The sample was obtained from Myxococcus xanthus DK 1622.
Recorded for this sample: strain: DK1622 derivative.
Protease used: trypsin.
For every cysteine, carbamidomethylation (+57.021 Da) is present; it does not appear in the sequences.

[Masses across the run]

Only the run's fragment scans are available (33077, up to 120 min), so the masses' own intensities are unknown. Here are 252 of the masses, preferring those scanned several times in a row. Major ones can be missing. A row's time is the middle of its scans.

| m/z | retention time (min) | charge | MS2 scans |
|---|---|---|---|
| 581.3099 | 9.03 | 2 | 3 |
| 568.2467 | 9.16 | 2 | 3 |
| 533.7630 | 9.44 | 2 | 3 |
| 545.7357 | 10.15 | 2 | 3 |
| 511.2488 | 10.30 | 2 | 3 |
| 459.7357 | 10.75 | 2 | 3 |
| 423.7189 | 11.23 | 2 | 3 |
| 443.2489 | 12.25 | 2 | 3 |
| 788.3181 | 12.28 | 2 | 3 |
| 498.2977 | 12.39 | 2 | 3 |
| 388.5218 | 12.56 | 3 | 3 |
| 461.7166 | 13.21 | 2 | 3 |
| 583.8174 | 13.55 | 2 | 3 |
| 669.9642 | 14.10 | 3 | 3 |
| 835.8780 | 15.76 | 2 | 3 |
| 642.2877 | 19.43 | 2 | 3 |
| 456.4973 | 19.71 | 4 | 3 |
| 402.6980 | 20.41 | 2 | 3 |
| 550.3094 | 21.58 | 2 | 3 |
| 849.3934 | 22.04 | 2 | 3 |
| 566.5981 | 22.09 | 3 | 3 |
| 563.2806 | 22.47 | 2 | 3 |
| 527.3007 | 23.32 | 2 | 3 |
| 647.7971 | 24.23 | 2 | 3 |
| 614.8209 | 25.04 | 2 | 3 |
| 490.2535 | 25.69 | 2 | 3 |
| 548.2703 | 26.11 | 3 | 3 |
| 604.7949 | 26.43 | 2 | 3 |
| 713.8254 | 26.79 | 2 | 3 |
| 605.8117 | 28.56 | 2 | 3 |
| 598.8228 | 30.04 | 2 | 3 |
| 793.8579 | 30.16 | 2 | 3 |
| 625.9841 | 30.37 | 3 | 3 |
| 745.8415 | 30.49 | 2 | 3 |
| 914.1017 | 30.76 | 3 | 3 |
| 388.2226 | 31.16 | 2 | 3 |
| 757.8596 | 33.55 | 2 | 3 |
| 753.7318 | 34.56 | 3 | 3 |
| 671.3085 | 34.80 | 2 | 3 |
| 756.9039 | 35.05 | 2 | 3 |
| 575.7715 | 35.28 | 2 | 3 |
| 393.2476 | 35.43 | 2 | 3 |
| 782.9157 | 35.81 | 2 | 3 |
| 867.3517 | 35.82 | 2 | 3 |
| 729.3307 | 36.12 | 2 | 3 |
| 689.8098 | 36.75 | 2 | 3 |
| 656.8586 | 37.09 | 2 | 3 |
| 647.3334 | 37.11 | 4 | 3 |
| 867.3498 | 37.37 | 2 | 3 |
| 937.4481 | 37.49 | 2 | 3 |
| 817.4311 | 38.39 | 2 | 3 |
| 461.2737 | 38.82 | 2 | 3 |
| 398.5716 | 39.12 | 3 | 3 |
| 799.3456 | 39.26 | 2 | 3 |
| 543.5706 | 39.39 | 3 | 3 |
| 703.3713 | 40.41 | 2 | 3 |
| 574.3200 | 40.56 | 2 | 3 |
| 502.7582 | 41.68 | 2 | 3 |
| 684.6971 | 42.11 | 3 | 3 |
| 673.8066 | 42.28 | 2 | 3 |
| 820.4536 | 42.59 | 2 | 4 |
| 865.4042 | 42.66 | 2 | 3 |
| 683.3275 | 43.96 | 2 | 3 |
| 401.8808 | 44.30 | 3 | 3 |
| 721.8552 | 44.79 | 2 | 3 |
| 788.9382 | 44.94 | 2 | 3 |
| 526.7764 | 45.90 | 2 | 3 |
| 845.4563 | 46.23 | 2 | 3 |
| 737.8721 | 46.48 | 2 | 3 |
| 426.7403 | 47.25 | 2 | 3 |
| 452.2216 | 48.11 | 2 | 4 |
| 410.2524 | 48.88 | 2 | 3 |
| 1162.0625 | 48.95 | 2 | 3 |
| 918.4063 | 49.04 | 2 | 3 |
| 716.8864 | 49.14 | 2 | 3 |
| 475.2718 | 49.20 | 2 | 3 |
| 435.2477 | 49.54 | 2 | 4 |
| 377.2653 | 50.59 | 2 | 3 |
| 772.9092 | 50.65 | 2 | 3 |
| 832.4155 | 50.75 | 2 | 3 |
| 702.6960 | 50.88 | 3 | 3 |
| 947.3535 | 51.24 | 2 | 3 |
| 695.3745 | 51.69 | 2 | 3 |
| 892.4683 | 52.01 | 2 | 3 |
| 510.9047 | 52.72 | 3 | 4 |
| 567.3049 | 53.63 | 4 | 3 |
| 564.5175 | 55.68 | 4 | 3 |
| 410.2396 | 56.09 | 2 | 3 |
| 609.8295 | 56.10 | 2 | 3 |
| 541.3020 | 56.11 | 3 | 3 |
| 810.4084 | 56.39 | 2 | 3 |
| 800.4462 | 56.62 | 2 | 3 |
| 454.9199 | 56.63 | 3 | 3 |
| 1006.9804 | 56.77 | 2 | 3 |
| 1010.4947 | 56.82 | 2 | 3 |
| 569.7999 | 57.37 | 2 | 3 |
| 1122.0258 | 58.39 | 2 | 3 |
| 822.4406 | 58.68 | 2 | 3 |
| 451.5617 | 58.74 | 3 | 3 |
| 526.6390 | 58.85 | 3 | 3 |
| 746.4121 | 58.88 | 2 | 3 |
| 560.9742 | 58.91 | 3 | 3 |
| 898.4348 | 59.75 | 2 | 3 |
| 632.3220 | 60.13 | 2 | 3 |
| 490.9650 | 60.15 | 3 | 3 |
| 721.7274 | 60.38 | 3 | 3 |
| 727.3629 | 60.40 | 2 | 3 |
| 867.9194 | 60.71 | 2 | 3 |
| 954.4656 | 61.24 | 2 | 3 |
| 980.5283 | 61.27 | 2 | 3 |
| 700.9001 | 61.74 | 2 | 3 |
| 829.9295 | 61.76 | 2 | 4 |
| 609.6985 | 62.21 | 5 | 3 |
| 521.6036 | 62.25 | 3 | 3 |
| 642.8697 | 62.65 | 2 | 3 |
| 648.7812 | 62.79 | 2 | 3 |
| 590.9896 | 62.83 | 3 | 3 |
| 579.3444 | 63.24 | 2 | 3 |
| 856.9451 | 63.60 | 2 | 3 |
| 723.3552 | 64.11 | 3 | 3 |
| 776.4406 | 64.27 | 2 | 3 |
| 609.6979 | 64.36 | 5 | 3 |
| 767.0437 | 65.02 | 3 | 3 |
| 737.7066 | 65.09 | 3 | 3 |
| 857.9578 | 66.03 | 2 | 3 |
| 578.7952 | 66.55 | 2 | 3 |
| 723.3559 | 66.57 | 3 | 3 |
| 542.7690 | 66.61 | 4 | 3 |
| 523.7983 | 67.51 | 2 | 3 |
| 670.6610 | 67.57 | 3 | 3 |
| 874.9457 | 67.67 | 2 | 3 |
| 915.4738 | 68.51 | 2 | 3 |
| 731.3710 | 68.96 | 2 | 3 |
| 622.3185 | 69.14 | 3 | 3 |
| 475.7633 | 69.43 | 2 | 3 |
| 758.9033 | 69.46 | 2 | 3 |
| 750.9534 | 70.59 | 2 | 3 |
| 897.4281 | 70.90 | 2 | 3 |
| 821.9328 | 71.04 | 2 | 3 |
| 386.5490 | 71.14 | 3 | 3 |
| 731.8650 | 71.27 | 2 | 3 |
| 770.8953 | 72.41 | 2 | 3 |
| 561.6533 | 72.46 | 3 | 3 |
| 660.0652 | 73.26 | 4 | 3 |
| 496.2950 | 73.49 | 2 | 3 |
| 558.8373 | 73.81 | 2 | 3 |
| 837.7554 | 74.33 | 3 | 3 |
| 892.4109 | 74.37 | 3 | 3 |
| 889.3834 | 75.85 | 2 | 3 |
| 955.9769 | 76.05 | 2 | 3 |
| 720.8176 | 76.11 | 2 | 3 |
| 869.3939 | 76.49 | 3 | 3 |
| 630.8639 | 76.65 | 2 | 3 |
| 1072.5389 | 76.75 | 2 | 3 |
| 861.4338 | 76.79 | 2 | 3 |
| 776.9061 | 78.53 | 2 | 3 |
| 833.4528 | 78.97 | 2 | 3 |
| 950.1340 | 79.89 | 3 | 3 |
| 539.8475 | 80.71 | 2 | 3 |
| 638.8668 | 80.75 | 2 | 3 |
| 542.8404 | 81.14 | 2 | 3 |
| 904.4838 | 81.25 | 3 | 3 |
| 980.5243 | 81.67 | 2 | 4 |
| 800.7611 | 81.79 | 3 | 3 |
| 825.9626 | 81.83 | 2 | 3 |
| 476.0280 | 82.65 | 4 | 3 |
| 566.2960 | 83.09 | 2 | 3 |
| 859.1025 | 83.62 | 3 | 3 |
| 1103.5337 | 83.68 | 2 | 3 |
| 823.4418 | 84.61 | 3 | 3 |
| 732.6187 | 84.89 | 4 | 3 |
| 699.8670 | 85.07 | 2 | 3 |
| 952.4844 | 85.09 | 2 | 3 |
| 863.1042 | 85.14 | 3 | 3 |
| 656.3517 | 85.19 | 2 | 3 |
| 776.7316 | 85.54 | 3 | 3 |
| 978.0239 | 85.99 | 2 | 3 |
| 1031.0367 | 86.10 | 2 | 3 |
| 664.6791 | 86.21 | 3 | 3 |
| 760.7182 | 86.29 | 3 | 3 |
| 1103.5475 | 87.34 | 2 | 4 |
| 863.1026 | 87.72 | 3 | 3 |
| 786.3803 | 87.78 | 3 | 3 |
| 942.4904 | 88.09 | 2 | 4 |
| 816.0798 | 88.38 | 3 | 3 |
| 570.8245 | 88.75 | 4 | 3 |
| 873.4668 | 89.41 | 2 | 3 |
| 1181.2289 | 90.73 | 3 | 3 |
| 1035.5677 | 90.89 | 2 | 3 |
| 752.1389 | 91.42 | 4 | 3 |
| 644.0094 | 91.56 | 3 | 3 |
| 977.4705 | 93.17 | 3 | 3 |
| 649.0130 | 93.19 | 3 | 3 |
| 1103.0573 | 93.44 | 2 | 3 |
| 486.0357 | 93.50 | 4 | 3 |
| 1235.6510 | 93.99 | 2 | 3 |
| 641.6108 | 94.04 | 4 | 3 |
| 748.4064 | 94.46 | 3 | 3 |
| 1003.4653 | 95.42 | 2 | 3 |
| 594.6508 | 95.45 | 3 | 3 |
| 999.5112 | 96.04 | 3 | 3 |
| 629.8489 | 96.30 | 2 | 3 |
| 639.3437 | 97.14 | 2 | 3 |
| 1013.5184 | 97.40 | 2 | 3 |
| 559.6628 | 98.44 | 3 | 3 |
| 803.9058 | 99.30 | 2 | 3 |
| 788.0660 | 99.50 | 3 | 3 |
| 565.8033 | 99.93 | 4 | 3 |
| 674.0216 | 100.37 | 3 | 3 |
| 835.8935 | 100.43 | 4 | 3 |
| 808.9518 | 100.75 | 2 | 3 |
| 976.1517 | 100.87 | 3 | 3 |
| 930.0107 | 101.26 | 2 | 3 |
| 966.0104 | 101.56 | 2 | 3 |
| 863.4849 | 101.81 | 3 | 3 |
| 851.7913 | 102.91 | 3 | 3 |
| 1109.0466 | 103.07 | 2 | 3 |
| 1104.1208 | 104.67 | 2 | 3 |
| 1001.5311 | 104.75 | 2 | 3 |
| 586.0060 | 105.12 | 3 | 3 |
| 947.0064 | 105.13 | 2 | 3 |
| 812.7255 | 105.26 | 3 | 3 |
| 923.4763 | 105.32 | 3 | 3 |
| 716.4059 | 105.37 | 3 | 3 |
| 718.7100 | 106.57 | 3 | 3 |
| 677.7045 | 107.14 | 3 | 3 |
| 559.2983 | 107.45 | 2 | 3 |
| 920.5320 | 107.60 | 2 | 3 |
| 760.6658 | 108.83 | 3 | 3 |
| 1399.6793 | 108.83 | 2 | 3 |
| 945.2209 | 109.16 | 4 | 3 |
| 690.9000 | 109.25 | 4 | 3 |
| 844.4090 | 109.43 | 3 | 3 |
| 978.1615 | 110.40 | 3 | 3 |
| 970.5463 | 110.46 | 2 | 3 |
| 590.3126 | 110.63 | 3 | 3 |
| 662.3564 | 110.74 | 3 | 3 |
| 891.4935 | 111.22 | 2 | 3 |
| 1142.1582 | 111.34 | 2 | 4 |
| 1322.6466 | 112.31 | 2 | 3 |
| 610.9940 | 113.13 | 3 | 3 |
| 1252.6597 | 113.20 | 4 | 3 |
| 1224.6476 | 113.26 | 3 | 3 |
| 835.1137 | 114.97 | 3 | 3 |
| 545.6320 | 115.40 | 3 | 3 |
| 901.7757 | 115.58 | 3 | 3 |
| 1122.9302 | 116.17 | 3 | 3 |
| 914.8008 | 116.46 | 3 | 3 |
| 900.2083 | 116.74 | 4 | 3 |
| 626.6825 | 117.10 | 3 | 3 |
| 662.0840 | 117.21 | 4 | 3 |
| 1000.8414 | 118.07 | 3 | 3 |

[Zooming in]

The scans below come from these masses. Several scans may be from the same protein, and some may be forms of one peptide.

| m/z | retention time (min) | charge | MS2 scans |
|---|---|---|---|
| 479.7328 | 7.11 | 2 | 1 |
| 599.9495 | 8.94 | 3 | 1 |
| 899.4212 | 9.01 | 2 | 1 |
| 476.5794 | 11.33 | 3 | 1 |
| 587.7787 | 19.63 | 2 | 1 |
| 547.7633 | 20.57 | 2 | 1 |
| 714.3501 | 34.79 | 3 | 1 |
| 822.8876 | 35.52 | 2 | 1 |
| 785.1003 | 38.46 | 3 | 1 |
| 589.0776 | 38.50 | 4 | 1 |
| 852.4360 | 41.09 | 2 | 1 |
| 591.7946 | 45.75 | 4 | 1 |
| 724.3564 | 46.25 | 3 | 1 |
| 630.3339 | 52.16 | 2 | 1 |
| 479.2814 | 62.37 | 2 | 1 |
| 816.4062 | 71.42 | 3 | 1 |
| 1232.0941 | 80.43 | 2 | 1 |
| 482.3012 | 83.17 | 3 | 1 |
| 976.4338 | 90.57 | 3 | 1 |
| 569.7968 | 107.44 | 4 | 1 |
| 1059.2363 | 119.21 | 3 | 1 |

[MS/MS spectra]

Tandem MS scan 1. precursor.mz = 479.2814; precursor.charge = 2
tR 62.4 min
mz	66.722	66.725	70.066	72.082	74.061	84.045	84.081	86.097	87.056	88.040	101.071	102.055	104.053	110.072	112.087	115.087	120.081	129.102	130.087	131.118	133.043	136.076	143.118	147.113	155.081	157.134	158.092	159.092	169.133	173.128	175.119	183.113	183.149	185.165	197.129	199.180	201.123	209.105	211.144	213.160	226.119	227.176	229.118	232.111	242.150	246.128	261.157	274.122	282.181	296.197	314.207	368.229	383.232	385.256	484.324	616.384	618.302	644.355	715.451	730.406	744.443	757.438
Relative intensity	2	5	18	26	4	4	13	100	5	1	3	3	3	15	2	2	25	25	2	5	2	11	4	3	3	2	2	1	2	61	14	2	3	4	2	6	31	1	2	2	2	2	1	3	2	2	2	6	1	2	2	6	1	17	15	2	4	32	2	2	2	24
Fragment assignments: 70.066 imm(P), 72.082 imm(V), 86.097 imm(L/I), 112.087 imm(R-NH3), 133.043 imm(C(cam)), 158.092 y1-NH3+, 169.133 internal VP-CO, 173.128 a2+, 175.119 y1+, 183.113 b2-H2O+, 183.149 internal PL-CO, 197.129 internal VP, 199.180 internal LL-CO, 201.123 b2+, 211.144 internal PL, 227.176 internal LL, 246.128 internal LC-CO, 274.122 internal LC, 296.197 b3-H2O+, 314.207 b3+, 368.229 y3-NH3+, 385.256 y3+, 484.324 y4+, 644.355 y5+, 757.438 y6+
Putative peptide: SLLCVPLR
P(correct): 0.99
From: histidine kinase (asgD, Q1CWW4)

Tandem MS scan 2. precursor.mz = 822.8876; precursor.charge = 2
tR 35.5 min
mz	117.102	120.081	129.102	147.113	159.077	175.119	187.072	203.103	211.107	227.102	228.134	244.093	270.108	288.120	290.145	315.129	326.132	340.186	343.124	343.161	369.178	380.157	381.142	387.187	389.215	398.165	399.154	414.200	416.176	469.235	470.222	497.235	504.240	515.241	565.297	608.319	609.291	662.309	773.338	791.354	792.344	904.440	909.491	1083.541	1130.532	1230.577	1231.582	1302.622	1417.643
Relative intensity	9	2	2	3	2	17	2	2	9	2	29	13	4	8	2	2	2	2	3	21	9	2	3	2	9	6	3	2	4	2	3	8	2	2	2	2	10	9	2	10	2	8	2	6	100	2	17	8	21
Fragment assignments: 159.077 internal SA, 175.119 y1+, 187.072 internal DA, 211.107 b2-NH3+, 227.102 internal PE, 228.134 b2+, 244.093 internal QD, 270.108 internal DAT-H2O, 288.120 internal DAT, 290.145 y2+, 315.129 internal QDA, 326.132 b3-NH3+, 340.186 internal PEI, 343.161 b3+, 389.215 y3+, 414.200 b4+, 416.176 internal QDAT, 497.235 b5-H2O+, 504.240 y4+, 515.241 b5+, 662.309 y6+, 773.338 y7-H2O+, 791.354 y7+, 904.440 y8+, 1130.532 y10+, 1231.582 y11+, 1302.622 y12+, 1417.643 y13+
Putative peptide: VQDATPEIESADVDR
P(correct): 0.99
From: TonB family protein (MXAN_1919, Q1DB10)

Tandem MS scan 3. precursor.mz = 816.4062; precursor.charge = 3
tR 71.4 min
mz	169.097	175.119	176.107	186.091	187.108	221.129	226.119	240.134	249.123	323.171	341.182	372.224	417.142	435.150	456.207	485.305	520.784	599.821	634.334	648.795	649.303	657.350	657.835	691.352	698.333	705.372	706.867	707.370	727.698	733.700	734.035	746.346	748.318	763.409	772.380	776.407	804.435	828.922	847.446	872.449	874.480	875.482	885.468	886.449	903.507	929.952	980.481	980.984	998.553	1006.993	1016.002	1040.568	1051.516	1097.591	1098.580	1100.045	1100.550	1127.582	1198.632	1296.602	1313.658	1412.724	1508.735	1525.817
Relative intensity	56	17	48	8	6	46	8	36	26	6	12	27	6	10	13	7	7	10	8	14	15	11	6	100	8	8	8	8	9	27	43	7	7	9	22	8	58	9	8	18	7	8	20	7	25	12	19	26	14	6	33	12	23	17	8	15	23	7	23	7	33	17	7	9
Fragment assignments: 169.097 internal PA, 175.119 y1+, 221.129 a2+, 226.119 internal PQ, 240.134 internal PAA, 249.123 b2+, 341.182 internal TPAA, 456.207 internal PAATD, 520.784 y9++, 599.821 y11++, 691.352 y6+, 706.867 y13++, 707.370 y13++ iso1, 733.700 y21+++, 734.035 y21+++ iso1, 763.409 y14++, 804.435 y7+, 828.922 y15++, 872.449 y16++, 903.507 y8+, 929.952 y17++, 980.481 y18++, 980.984 y18++ iso1, 1006.993 y19-H2O++, 1016.002 y19++, 1040.568 y9+, 1051.516 y20++, 1097.591 y10+, 1100.045 y21++, 1100.550 y21++ iso1, 1198.632 y11+, 1313.658 y12+, 1412.724 y13+, 1525.817 y14+
Putative peptide: FTPAATDSMLVDTGHVLPQGAYR
P(correct): 0.99
From: OmpA domain protein (MXAN_6246, Q1CYZ8)

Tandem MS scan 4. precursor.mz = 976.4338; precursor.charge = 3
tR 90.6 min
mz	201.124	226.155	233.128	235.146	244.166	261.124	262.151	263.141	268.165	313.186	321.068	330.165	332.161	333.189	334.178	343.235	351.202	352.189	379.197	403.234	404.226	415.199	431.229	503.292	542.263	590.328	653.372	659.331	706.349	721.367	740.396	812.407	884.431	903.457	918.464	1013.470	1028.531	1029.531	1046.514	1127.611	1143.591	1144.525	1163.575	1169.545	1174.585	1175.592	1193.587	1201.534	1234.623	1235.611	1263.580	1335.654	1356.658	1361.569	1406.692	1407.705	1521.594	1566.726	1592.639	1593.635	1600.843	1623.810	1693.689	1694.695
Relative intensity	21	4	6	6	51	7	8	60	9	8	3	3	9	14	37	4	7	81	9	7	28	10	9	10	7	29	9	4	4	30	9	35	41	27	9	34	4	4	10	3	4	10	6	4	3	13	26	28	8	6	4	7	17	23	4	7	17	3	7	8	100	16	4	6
Fragment assignments: 262.151 y2+, 332.161 internal PYA, 333.189 y3+, 351.202 a3+, 379.197 b3+, 404.226 y4+, 503.292 y5+, 590.328 y6+, 659.331 b11-H2O++, 721.367 y7+, 740.396 b6+, 884.431 y8+, 903.457 b7+, 1013.470 y9+, 1144.525 y10+, 1163.575 b9+, 1201.534 y11+, 1234.623 b10+, 1335.654 b11+, 1361.569 y12+, 1406.692 b12+, 1521.594 y13+, 1566.726 b13+, 1592.639 y14+, 1593.635 y14+ iso1, 1693.689 y15+, 1694.695 y15+ iso1
Putative peptide: KYSLFTYPYATACCGMEYMSVAASR
P(correct): 0.99
From: NADH-quinone oxidoreductase subunit B (nuoB, Q1D8S3)

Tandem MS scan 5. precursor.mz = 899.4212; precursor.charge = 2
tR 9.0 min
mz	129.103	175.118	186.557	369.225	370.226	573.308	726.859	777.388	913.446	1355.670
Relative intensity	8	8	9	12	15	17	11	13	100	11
Fragment assignments: 175.118 y1+, 573.308 y5+, 726.859 y14++, 777.388 y15++, 913.446 y9+, 1355.670 y13+
Putative peptide: EDTPAENKPAGDAAQQR
P(correct): 0.90
From: TonB family protein (MXAN_1919, Q1DB10)

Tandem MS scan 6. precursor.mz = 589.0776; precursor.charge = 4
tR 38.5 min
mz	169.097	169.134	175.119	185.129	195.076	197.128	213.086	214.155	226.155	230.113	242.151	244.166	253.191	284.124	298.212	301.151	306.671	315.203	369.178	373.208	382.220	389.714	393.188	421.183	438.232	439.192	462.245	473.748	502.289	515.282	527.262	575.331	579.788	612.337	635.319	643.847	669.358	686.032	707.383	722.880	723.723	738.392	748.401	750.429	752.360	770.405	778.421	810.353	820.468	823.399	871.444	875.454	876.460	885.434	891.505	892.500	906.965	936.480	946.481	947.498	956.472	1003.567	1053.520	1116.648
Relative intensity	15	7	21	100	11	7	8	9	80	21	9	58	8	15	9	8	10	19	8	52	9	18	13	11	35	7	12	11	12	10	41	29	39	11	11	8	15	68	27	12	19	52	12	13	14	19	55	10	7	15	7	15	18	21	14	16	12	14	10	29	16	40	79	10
Fragment assignments: 185.129 b2+, 226.155 y2-H2O+, 244.166 y2+, 284.124 internal PAD, 298.212 b3+, 306.671 y6++, 315.203 y3+, 369.178 internal PAEA, 382.220 internal PQR, 515.282 y5+, 527.262 y11++, 612.337 y6+, 669.358 y7+, 686.032 y20+++, 707.383 internal PQRPVE, 723.723 y21+++, 770.405 y8+, 885.434 y9+, 956.472 y10+, 1053.520 y11+
Putative peptide: AIIPQRPVEAPKPADTGPAEAPK
P(correct): 0.99
From: TonB family protein (MXAN_1919, Q1DB10)

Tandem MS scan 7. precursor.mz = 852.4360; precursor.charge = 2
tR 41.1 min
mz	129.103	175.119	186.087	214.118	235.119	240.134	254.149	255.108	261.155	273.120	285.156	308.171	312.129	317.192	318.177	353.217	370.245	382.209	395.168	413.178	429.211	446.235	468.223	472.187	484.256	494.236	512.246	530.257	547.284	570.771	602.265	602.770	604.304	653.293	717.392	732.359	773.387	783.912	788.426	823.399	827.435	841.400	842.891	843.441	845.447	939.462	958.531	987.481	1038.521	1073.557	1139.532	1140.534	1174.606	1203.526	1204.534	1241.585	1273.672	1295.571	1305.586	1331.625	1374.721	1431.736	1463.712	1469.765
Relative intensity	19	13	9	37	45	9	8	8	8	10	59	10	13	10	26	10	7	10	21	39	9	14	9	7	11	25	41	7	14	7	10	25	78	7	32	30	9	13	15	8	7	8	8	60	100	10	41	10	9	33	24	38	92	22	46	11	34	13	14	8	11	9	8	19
Fragment assignments: 129.103 y1-H2O+, 186.087 internal QG, 255.108 b4-H2O+, 261.155 y3+, 273.120 b4+, 312.129 b5-H2O+, 318.177 y4+, 413.178 b6-H2O+, 429.211 y5-NH3+, 446.235 y5+, 512.246 b7-H2O+, 530.257 b7+, 547.284 y6+, 604.304 y7+, 717.392 y8+, 788.426 y9+, 827.435 y10-H2O+, 841.400 b10-H2O+, 845.447 y10+, 958.531 y11+, 987.481 b12+, 1073.557 y12+, 1174.606 y13+, 1273.672 y14+, 1374.721 y15+, 1431.736 y16+
Putative peptide: GGGTGTVTDIGAIGTQGGGK
P(correct): 0.99
From: TonB family protein (MXAN_1919, Q1DB10)

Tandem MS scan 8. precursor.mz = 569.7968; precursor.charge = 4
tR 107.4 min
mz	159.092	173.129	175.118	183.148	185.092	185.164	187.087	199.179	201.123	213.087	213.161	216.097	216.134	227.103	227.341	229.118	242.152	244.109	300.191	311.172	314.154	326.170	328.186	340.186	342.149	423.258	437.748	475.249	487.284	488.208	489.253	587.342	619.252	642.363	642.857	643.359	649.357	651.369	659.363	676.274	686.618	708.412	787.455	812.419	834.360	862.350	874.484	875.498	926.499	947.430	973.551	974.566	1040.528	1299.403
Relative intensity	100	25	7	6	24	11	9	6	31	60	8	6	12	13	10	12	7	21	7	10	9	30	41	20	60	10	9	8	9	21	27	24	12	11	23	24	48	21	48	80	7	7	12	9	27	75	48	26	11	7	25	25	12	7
Fragment assignments: 159.092 imm(W), 173.129 internal SI-CO, 175.118 y1+, 185.164 internal IV-CO, 201.123 internal SI, 213.161 internal IV, 216.097 internal QS, 216.134 internal SK, 242.152 internal LQ, 244.109 internal GW, 300.191 internal SIV, 437.748 y8++, 487.284 y9++, 488.208 b4+, 489.253 y4+, 587.342 y11++, 619.252 b5+, 642.363 y12-H2O++, 642.857 y12-NH3++, 643.359 y12-NH3++ iso1, 651.369 y12++, 659.363 y6+, 676.274 b6+, 787.455 y7+, 834.360 a7+, 862.350 b7+, 874.484 y8+, 973.551 y9+
Putative peptide: RDESMGWLQSIVSKGLGWAR
P(correct): 0.99
From: NADH-quinone oxidoreductase subunit B (nuoB, Q1D8S3)

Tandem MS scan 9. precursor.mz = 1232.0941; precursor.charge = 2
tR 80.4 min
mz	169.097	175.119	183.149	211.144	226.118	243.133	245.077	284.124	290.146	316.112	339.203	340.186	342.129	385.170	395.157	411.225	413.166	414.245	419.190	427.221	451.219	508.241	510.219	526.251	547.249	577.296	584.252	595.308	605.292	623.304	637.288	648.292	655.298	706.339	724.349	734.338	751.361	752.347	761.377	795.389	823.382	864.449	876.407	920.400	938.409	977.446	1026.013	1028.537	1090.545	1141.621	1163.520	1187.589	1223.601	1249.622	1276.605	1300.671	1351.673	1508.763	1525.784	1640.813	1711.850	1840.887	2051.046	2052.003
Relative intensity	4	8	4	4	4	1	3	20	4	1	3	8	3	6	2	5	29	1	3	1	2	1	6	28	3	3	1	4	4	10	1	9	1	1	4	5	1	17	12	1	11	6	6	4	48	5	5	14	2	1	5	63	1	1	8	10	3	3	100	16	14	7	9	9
Fragment assignments: 169.097 b2+, 175.119 y1+, 183.149 internal PL-CO, 211.144 internal PL, 226.118 internal PQ, 243.133 internal LE, 245.077 internal DE, 284.124 b3+, 290.146 y2+, 316.112 internal ADE, 339.203 internal PQL, 340.186 internal EPL, 342.129 internal DEP, 385.170 a4+, 395.157 b4-H2O+, 411.225 internal PLEA, 413.166 b4+, 419.190 y3+, 427.221 internal PLTD, 510.219 b5+, 526.251 internal PLEAD, 547.249 y4+, 595.308 a6+, 605.292 b6-H2O+, 623.304 b6+, 648.292 y5+, 724.349 a7+, 734.338 b7-H2O+, 752.347 b7+, 761.377 y6+, 795.389 a8+, 823.382 b8+, 876.407 y7+, 920.400 b9-H2O+, 938.409 b9+, 977.446 y8+, 1026.013 y18++, 1090.545 y9+, 1163.520 b11+, 1187.589 y10+, 1276.605 b12+, 1300.671 y11+, 1508.763 y13-NH3+, 1525.784 y13+, 1640.813 y14+, 1711.850 y15+, 1840.887 y16+, 2051.046 y18+
Putative peptide: PADEPLEADPQLPLTDITQEDR
P(correct): 0.90

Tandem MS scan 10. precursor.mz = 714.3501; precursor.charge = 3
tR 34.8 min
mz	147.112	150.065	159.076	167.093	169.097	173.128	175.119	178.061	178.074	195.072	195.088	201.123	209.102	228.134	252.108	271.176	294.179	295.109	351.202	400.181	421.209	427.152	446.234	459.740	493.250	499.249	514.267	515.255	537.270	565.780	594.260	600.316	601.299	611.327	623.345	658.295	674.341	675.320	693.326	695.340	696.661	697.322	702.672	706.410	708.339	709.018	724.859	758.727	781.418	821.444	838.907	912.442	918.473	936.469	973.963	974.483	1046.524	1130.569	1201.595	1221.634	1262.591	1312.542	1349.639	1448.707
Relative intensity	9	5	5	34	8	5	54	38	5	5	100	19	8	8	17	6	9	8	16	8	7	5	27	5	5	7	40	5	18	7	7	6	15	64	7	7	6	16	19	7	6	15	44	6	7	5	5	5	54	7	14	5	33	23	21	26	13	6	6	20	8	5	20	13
Fragment assignments: 159.076 internal GT, 167.093 a2+, 173.128 internal TV-CO, 175.119 y1+, 195.088 b2+, 201.123 internal TV, 252.108 b3+, 459.740 y8++, 515.255 y9-NH3++, 594.260 b7+, 623.345 y5+, 675.320 y12++, 693.326 b8+, 695.340 y20+++, 708.339 precursor-H2O+++, 724.859 y13++, 781.418 y7+, 838.907 y15++, 918.473 y8+, 936.469 y18-H2O++, 973.963 y19++, 1046.524 y9+, 1262.591 y11+, 1349.639 y12+, 1448.707 y13+
Putative peptide: GHGGGVEVVSSEQHGTTFTVR
P(correct): 0.99
From: histidine kinase (asgD, Q1CWW4)

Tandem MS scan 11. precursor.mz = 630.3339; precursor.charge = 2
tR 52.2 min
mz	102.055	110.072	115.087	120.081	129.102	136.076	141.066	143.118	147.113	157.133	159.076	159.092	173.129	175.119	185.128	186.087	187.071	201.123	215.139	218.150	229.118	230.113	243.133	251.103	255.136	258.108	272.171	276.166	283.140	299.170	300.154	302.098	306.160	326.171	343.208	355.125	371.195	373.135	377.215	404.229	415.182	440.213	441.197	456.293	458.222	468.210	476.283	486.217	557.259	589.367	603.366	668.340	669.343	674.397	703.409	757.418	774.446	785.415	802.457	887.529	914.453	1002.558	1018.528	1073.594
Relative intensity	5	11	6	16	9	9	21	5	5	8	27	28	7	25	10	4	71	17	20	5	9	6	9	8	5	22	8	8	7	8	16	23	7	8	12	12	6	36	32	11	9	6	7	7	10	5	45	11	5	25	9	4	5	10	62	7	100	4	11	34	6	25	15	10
Fragment assignments: 157.133 internal LA-CO, 159.076 a2+, 173.129 internal VT-CO, 175.119 y1+, 185.128 internal LA, 186.087 internal AN, 187.071 b2+, 201.123 internal VT, 229.118 internal DL, 230.113 a3+, 258.108 b3+, 276.166 y2+, 299.170 internal LAN, 300.154 internal ADL, 302.098 internal DAD, 355.125 b4-H2O+, 371.195 internal ADLA, 373.135 b4+, 377.215 y3+, 415.182 internal DADL, 458.222 a5+, 468.210 b5-H2O+, 476.283 y4+, 486.217 b5+, 557.259 b6+, 589.367 y5+, 703.409 y6+, 757.418 y7-NH3+, 774.446 y7+, 887.529 y8+, 1002.558 y9+, 1073.594 y10+
Putative peptide: ADADLANIVTTR
P(correct): 0.99
From: NADH-quinone oxidoreductase subunit B (nuoB, Q1D8S3)

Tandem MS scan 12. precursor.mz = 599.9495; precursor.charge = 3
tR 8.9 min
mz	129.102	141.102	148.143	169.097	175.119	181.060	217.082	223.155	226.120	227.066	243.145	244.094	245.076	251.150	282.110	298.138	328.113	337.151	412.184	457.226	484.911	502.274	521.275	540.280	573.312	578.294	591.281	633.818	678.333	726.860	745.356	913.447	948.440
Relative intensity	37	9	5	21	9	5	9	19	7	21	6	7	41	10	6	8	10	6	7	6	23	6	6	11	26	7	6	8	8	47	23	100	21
Same neutral mass as scan 5, in a different charge state and at about the same time. The peaks in common include that scan's y1+, y5+, y9+ and y14++.
Fragment assignments: 141.102 internal PA-CO, 169.097 internal PA, 175.119 y1+, 217.082 a2+, 226.120 internal PAG, 227.066 b2-H2O+, 243.145 internal NK, 244.094 internal EN, 245.076 b2+, 298.138 internal PAE, 328.113 b3-H2O+, 412.184 internal PAEN, 457.226 y9++, 484.911 y14+++, 502.274 y4+, 521.275 y10++, 540.280 internal PAENK, 573.312 y5+, 578.294 y11++, 633.818 y12-H2O++, 678.333 y13++, 726.860 y14++, 745.356 y7+, 913.447 y9+
Putative peptide: EDTPAENKPAGDAAQQR
P(correct): 0.99
From: TonB family protein (MXAN_1919, Q1DB10)

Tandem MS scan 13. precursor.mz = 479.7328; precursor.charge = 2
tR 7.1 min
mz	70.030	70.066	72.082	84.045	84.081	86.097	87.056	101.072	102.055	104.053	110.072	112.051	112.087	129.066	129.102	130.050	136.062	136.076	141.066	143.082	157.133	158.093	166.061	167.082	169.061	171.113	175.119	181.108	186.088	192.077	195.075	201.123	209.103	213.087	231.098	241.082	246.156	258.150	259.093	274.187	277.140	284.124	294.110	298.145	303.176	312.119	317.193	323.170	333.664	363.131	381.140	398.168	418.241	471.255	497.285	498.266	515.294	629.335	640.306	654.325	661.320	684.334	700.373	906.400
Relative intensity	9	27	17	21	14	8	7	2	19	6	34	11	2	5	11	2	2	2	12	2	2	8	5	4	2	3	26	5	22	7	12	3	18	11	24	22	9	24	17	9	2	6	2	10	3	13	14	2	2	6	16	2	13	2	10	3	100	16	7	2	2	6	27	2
Fragment assignments: 70.066 imm(P), 84.045 imm(E-H2O), 87.056 imm(N), 102.055 a1+, 112.087 imm(R-NH3), 143.082 internal AA, 158.093 y1-NH3+, 175.119 y1+, 186.088 internal AN, 231.098 a2+, 241.082 b2-H2O+, 246.156 y2+, 258.150 y5++, 259.093 b2+, 312.119 b3-H2O+, 317.193 y3+, 418.241 y4+, 497.285 y5-H2O+, 498.266 y5-NH3+, 515.294 y5+, 629.335 y6+, 700.373 y7+
Putative peptide: EEANPTAAR
P(correct): 0.99
From: NADH-quinone oxidoreductase subunit B (nuoB, Q1D8S3)

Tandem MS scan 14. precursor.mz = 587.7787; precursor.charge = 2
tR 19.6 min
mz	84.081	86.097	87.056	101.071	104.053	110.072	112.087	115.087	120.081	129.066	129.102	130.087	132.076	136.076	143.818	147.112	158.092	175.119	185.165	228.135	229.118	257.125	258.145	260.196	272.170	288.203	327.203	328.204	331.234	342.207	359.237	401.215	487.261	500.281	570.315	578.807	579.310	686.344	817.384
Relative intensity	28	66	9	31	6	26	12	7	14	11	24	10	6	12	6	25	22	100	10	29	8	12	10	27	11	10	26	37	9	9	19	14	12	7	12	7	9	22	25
Fragment assignments: 101.071 a2+, 104.053 imm(M), 112.087 imm(R-NH3), 129.066 b2+, 158.092 y1-NH3+, 175.119 y1+, 257.125 b3+, 401.215 y3+, 500.281 y4+, 686.344 y6+, 817.384 y7+
Putative peptide: AGQTMGEVPER
P(correct): 0.99
From: histidine kinase (MXAN_6223, Q1CZ19)

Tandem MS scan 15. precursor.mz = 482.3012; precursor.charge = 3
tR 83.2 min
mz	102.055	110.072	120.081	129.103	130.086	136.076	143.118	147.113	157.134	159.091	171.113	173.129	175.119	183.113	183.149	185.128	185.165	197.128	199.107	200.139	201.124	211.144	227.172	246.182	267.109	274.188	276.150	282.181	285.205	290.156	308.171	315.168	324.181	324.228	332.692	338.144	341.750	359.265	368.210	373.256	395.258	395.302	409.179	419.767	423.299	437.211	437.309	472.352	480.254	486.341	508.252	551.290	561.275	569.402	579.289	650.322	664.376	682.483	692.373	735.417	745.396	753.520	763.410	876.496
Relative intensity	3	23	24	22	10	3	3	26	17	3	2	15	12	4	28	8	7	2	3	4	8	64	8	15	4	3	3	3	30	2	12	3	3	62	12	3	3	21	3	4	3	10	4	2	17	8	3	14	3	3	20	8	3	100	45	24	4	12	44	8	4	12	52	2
Fragment assignments: 102.055 imm(E), 110.072 imm(H), 129.103 y1-H2O+, 130.086 y1-NH3+, 143.118 a2+, 147.113 y1+, 157.134 internal AL-CO, 171.113 b2+, 183.149 internal LP-CO, 185.128 internal AL, 211.144 internal LP, 246.182 y2+, 267.109 internal HE, 282.181 internal ALP, 285.205 y5++, 308.171 b3+, 324.228 internal LPL, 338.144 internal HEA, 341.750 y6++, 359.265 y3+, 423.299 internal PLLV, 437.211 b4+, 437.309 internal LPLL, 472.352 y4+, 480.254 a5+, 508.252 b5+, 551.290 a6+, 561.275 b6-H2O+, 569.402 y5+, 579.289 b6+, 664.376 a7+, 682.483 y6+, 692.373 b7+, 735.417 a8+, 745.396 b8-H2O+, 753.520 y7+, 763.410 b8+, 876.496 b9+
Putative peptide: GLHEAALALPLLVK
P(correct): 0.99
From: histidine kinase (asgD, Q1CWW4)

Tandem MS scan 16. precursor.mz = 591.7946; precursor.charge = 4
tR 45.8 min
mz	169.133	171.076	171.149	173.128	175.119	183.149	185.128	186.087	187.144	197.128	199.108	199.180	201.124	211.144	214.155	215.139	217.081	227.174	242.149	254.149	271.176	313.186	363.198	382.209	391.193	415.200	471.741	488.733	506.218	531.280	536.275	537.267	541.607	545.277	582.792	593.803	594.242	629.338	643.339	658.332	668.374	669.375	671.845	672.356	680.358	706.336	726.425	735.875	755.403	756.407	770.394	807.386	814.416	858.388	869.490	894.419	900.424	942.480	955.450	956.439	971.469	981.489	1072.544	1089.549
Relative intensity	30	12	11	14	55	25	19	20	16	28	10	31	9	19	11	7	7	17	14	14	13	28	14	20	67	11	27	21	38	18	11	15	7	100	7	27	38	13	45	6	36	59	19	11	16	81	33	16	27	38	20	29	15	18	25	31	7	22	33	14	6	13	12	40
Fragment assignments: 169.133 internal PV-CO, 173.128 internal LS-CO, 175.119 y1+, 183.149 a2+, 186.087 internal GQ, 187.144 internal TL-CO, 197.128 internal PV, 199.108 internal PT, 201.124 internal LS, 211.144 b2+, 215.139 internal TL, 217.081 internal SE, 254.149 internal PVG, 382.209 internal PVGQ, 391.193 y3+, 471.741 b8++, 506.218 y4+, 536.275 b9-H2O++, 545.277 b9++, 593.803 b10++, 643.339 b11++, 671.845 b12++, 706.336 y6+, 735.875 b13++, 770.394 b14-H2O++, 807.386 y7+, 814.416 b7+, 894.419 y8+, 942.480 b8+, 1089.549 b9+
Putative peptide: LPTEHHVQFPVGQSTLSDSER
P(correct): 0.99
From: OmpA domain protein (MXAN_6246, Q1CYZ8)

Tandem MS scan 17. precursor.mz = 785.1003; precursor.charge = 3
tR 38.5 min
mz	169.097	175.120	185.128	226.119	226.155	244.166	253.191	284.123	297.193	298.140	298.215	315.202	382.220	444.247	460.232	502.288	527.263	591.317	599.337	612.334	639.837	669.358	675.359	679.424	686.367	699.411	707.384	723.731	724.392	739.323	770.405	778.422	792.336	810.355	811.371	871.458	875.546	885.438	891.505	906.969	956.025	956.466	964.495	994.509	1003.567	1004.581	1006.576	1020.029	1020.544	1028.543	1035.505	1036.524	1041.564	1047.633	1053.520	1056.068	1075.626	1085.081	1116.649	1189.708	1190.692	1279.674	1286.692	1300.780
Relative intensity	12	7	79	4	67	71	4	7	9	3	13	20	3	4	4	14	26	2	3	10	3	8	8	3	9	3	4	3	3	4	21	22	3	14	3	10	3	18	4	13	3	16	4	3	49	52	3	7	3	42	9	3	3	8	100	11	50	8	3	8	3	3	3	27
The same neutral mass as scan 6, at another charge and at about the same time. Shared peaks include that scan's y6+, y7+, y8+, y9+, y10+, y11+, y11++ and y21+++.
Fragment assignments: 169.097 internal AP, 185.128 b2+, 226.119 internal PQ, 226.155 y2-H2O+, 244.166 y2+, 284.123 internal PAD, 297.193 y3-H2O+, 298.140 internal EAP, 298.215 b3+, 315.202 y3+, 382.220 internal PQR, 444.247 y4+, 527.263 y11++, 591.317 y12++, 612.334 y6+, 639.837 y13++, 669.358 y7+, 675.359 y14++, 679.424 b6+, 699.411 b13++, 707.384 internal PQRPVE, 723.731 y21+++, 770.405 y8+, 875.546 b8+, 885.438 y9+, 956.466 y10+, 1004.581 b9+, 1020.029 y20-NH3++, 1028.543 y20++, 1035.505 y11-H2O+, 1047.633 a10+, 1053.520 y11+, 1075.626 b10+, 1085.081 y21++, 1300.780 b12+
Putative peptide: AIIPQRPVEAPKPADTGPAEAPK
P(correct): 0.99
From: TonB family protein (MXAN_1919, Q1DB10)

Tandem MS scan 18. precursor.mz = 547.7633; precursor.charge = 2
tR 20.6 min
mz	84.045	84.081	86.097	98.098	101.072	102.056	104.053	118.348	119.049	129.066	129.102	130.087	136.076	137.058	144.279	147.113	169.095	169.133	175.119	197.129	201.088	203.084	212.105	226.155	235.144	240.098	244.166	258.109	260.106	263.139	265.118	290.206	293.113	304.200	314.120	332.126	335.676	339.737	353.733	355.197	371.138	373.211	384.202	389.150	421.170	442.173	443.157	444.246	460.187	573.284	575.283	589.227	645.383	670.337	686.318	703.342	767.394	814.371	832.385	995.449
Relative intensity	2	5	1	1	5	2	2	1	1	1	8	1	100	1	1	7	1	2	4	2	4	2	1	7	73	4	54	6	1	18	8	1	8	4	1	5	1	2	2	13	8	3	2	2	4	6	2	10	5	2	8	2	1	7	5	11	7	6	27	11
Fragment assignments: 84.045 imm(E-H2O), 84.081 imm(K-NH3), 101.072 imm(Q), 102.056 imm(E), 104.053 imm(M), 129.102 y1-H2O+, 130.087 y1-NH3+, 136.076 imm(Y), 147.113 y1+, 201.088 internal AE, 203.084 internal MA, 226.155 y2-H2O+, 235.144 a2+, 240.098 internal EQ-H2O, 244.166 y2+, 258.109 internal EQ, 260.106 internal QM, 263.139 b2+, 265.118 internal YE-CO, 293.113 internal YE, 332.126 internal MAE, 355.197 y3-H2O+, 371.138 internal EQM-H2O, 373.211 y3+, 389.150 internal EQM, 421.170 internal YEQ, 444.246 y4+, 460.187 internal EQMA, 575.283 y5+, 686.318 y6-NH3+, 703.342 y6+, 814.371 y7-H2O+, 832.385 y7+, 995.449 y8+
Putative peptide: VYEQMAEPK
P(correct): 0.99
From: NADH-quinone oxidoreductase subunit B (nuoB, Q1D8S3)

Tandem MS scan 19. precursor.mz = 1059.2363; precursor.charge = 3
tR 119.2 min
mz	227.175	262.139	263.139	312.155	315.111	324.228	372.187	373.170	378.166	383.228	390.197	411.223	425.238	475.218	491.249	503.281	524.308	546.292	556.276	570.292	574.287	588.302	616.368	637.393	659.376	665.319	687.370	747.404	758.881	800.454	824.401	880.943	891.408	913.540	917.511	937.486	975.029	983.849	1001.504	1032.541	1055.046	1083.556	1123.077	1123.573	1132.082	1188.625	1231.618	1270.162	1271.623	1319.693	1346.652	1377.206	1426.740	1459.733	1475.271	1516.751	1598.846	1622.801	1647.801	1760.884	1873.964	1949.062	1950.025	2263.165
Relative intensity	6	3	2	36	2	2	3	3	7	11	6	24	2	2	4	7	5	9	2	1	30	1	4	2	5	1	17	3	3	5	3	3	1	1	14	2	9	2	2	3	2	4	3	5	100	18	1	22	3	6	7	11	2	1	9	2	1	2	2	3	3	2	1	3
Fragment assignments: 227.175 b2+, 262.139 y2+, 263.139 internal VY, 312.155 internal PVD, 315.111 internal PGC, 324.228 b3+, 372.187 y3-H2O+, 373.170 y3-NH3+, 378.166 internal DVY, 390.197 y3+, 411.223 internal PVDV, 425.238 internal IPVD, 491.249 internal DVYI, 503.281 y4+, 574.287 internal PVDVY, 616.368 y5+, 637.393 b6+, 665.319 internal PGCPPR, 687.370 internal PVDVYI, 747.404 y6+, 800.454 b7+, 913.540 b8+, 917.511 y8+, 975.029 y17++, 983.849 y26+++, 1032.541 y9+, 1055.046 y18++, 1083.556 y19++, 1123.077 y20-H2O++, 1123.573 y20-NH3++, 1132.082 y20++, 1188.625 y21++, 1270.162 y22++, 1319.693 y23++, 1377.206 y24++, 1426.740 y25++, 1475.271 y26++, 1598.846 y14+, 1949.062 y17+, 2263.165 y20+
Putative peptide: IIPVDVYIPGCPPRPEQVLDGLMLLQDK
P(correct): 0.99
From: NADH-quinone oxidoreductase subunit B (nuoB, Q1D8S3)

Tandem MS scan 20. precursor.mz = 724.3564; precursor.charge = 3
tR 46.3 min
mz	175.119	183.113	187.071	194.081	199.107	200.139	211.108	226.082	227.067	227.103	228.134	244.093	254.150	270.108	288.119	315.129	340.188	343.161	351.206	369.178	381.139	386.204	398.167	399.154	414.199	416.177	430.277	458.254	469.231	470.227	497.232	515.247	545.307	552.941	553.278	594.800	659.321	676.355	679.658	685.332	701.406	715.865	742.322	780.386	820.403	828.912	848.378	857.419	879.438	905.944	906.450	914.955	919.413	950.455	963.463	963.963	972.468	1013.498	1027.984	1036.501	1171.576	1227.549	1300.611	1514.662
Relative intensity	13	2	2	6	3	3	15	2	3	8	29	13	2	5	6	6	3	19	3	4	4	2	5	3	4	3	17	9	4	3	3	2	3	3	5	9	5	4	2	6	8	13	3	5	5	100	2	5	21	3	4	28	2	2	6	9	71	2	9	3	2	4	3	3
Relative to scan 2, this peptide measures about 526.29 Da heavier. The peaks in common include that scan's b2+, b3+, b4+, b5+ and y1+.
Fragment assignments: 175.119 y1+, 187.071 internal DA, 199.107 internal TP, 200.139 a2+, 211.108 b2-NH3+, 227.103 internal PE, 228.134 b2+, 244.093 internal QD, 270.108 internal DAT-H2O, 288.119 internal DAT, 315.129 internal QDA, 340.188 internal PEI, 343.161 b3+, 351.206 y6++, 386.204 a4+, 414.199 b4+, 416.177 internal QDAT, 430.277 y4+, 458.254 y8++, 469.231 internal PEIE, 497.232 b5-H2O+, 515.247 b5+, 545.307 y5+, 594.800 y11++, 659.321 y12++, 701.406 y6+, 715.865 y13++, 780.386 y14++, 820.403 y15-NH3++, 828.912 y15++, 879.438 y16++, 905.944 y17-H2O++, 906.450 y17-NH3++, 914.955 y17++, 963.463 b18++, 963.963 y18-NH3++, 972.468 y18++, 1013.498 y9-NH3+, 1027.984 y19-NH3++, 1036.501 y19++, 1171.576 y11-NH3+, 1300.611 y12-NH3+
Putative peptide: VQDATPEIESADVDRDALAR
P(correct): 0.99
From: TonB family protein (MXAN_1919, Q1DB10)

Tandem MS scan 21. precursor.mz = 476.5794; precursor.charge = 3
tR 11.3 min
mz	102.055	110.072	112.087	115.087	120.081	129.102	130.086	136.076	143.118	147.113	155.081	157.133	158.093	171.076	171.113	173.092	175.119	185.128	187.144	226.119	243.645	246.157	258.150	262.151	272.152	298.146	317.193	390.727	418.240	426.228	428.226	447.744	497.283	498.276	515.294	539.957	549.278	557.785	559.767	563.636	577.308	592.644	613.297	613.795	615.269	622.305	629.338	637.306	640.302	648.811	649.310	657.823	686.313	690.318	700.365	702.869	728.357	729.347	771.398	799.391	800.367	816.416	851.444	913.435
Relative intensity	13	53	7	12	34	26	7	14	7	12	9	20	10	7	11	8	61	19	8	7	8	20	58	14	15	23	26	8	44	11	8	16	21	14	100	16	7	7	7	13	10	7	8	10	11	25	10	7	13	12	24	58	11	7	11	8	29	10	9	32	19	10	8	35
Relative to scan 13, this peptide measures about 469.27 Da heavier. Shared peaks include that scan's y1+, y2+, y3+, y4+, y5+, y5++ and y6+. Shifted by that mass: that scan's b2+ to 728.357 (b6+ here).
Fragment assignments: 102.055 imm(E), 112.087 imm(R-NH3), 155.081 internal TA-H2O, 157.133 a2+, 158.093 y1-NH3+, 173.092 internal TA, 175.119 y1+, 185.128 b2+, 246.157 y2+, 258.150 y5++, 317.193 y3+, 418.240 y4+, 497.283 y5-H2O+, 515.294 y5+, 557.785 y10++, 613.297 y11-H2O++, 613.795 y11-NH3++, 622.305 y11++, 629.338 y6+, 649.310 y12-NH3++, 657.823 y12++, 700.365 a6+, 728.357 b6+, 771.398 a7+, 799.391 b7+, 913.435 b8+
Putative peptide: IAEREEANPTAAR
P(correct): 0.99
From: NADH-quinone oxidoreductase subunit B (nuoB, Q1D8S3)

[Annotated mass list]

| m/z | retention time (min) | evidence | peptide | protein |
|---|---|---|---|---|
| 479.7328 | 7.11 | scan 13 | EEANPTAAR | nuoB |
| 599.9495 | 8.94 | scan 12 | EDTPAENKPAGDAAQQR | TonB family protein (Q1DB10) |
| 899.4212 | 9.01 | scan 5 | EDTPAENKPAGDAAQQR | TonB family protein (Q1DB10) |
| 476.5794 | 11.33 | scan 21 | IAEREEANPTAAR | nuoB |
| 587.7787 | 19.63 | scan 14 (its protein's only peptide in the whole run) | AGQTMGEVPER | histidine kinase (Q1CZ19) (rests on one peptide) |
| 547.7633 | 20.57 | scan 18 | VYEQMAEPK | nuoB |
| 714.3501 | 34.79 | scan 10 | GHGGGVEVVSSEQHGTTFTVR | asgD |
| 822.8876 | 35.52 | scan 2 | VQDATPEIESADVDR | TonB family protein (Q1DB10) |
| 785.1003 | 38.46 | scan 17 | AIIPQRPVEAPKPADTGPAEAPK | TonB family protein (Q1DB10) |
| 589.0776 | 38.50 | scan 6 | AIIPQRPVEAPKPADTGPAEAPK | TonB family protein (Q1DB10) |
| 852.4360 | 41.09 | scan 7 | GGGTGTVTDIGAIGTQGGGK | TonB family protein (Q1DB10) |
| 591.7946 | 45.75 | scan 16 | LPTEHHVQFPVGQSTLSDSER | OmpA domain protein (Q1CYZ8) |
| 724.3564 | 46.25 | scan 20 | VQDATPEIESADVDRDALAR | TonB family protein (Q1DB10) |
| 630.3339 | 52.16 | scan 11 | ADADLANIVTTR | nuoB |
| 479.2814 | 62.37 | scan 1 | SLLCVPLR | asgD |
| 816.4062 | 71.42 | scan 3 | FTPAATDSMLVDTGHVLPQGAYR | OmpA domain protein (Q1CYZ8) |
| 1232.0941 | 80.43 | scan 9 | PADEPLEADPQLPLTDITQEDR | - |
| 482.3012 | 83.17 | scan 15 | GLHEAALALPLLVK | asgD |
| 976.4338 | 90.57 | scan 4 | KYSLFTYPYATACCGMEYMSVAASR | nuoB |
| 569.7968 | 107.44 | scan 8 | RDESMGWLQSIVSKGLGWAR | nuoB |
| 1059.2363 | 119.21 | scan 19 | IIPVDVYIPGCPPRPEQVLDGLMLLQDK | nuoB |

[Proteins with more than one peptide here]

- Scans 1, 10 and 15: 3 peptides of histidine kinase (asgD, Q1CWW4). These scans cover residues 308-321, 482-489 and 747-767 of its 773 residues.
- Scans 2, 5, 6, 7, 12, 17 and 20: 5 peptides of TonB family protein (MXAN_1919, Q1DB10). These scans cover residues 192-214, 224-240, 307-326 and 341-360 of its 447 residues.
- Scans 3 and 16: 2 peptides of OmpA domain protein (MXAN_6246, Q1CYZ8). These scans cover residues 51-73 and 425-445 of its 538 residues.
- Scans 4, 8, 11, 13, 18, 19 and 21: 7 peptides of NADH-quinone oxidoreductase subunit B (nuoB, Q1D8S3). These scans cover residues 2-58, 96-104, 131-158 and 166-178 of its 187 residues.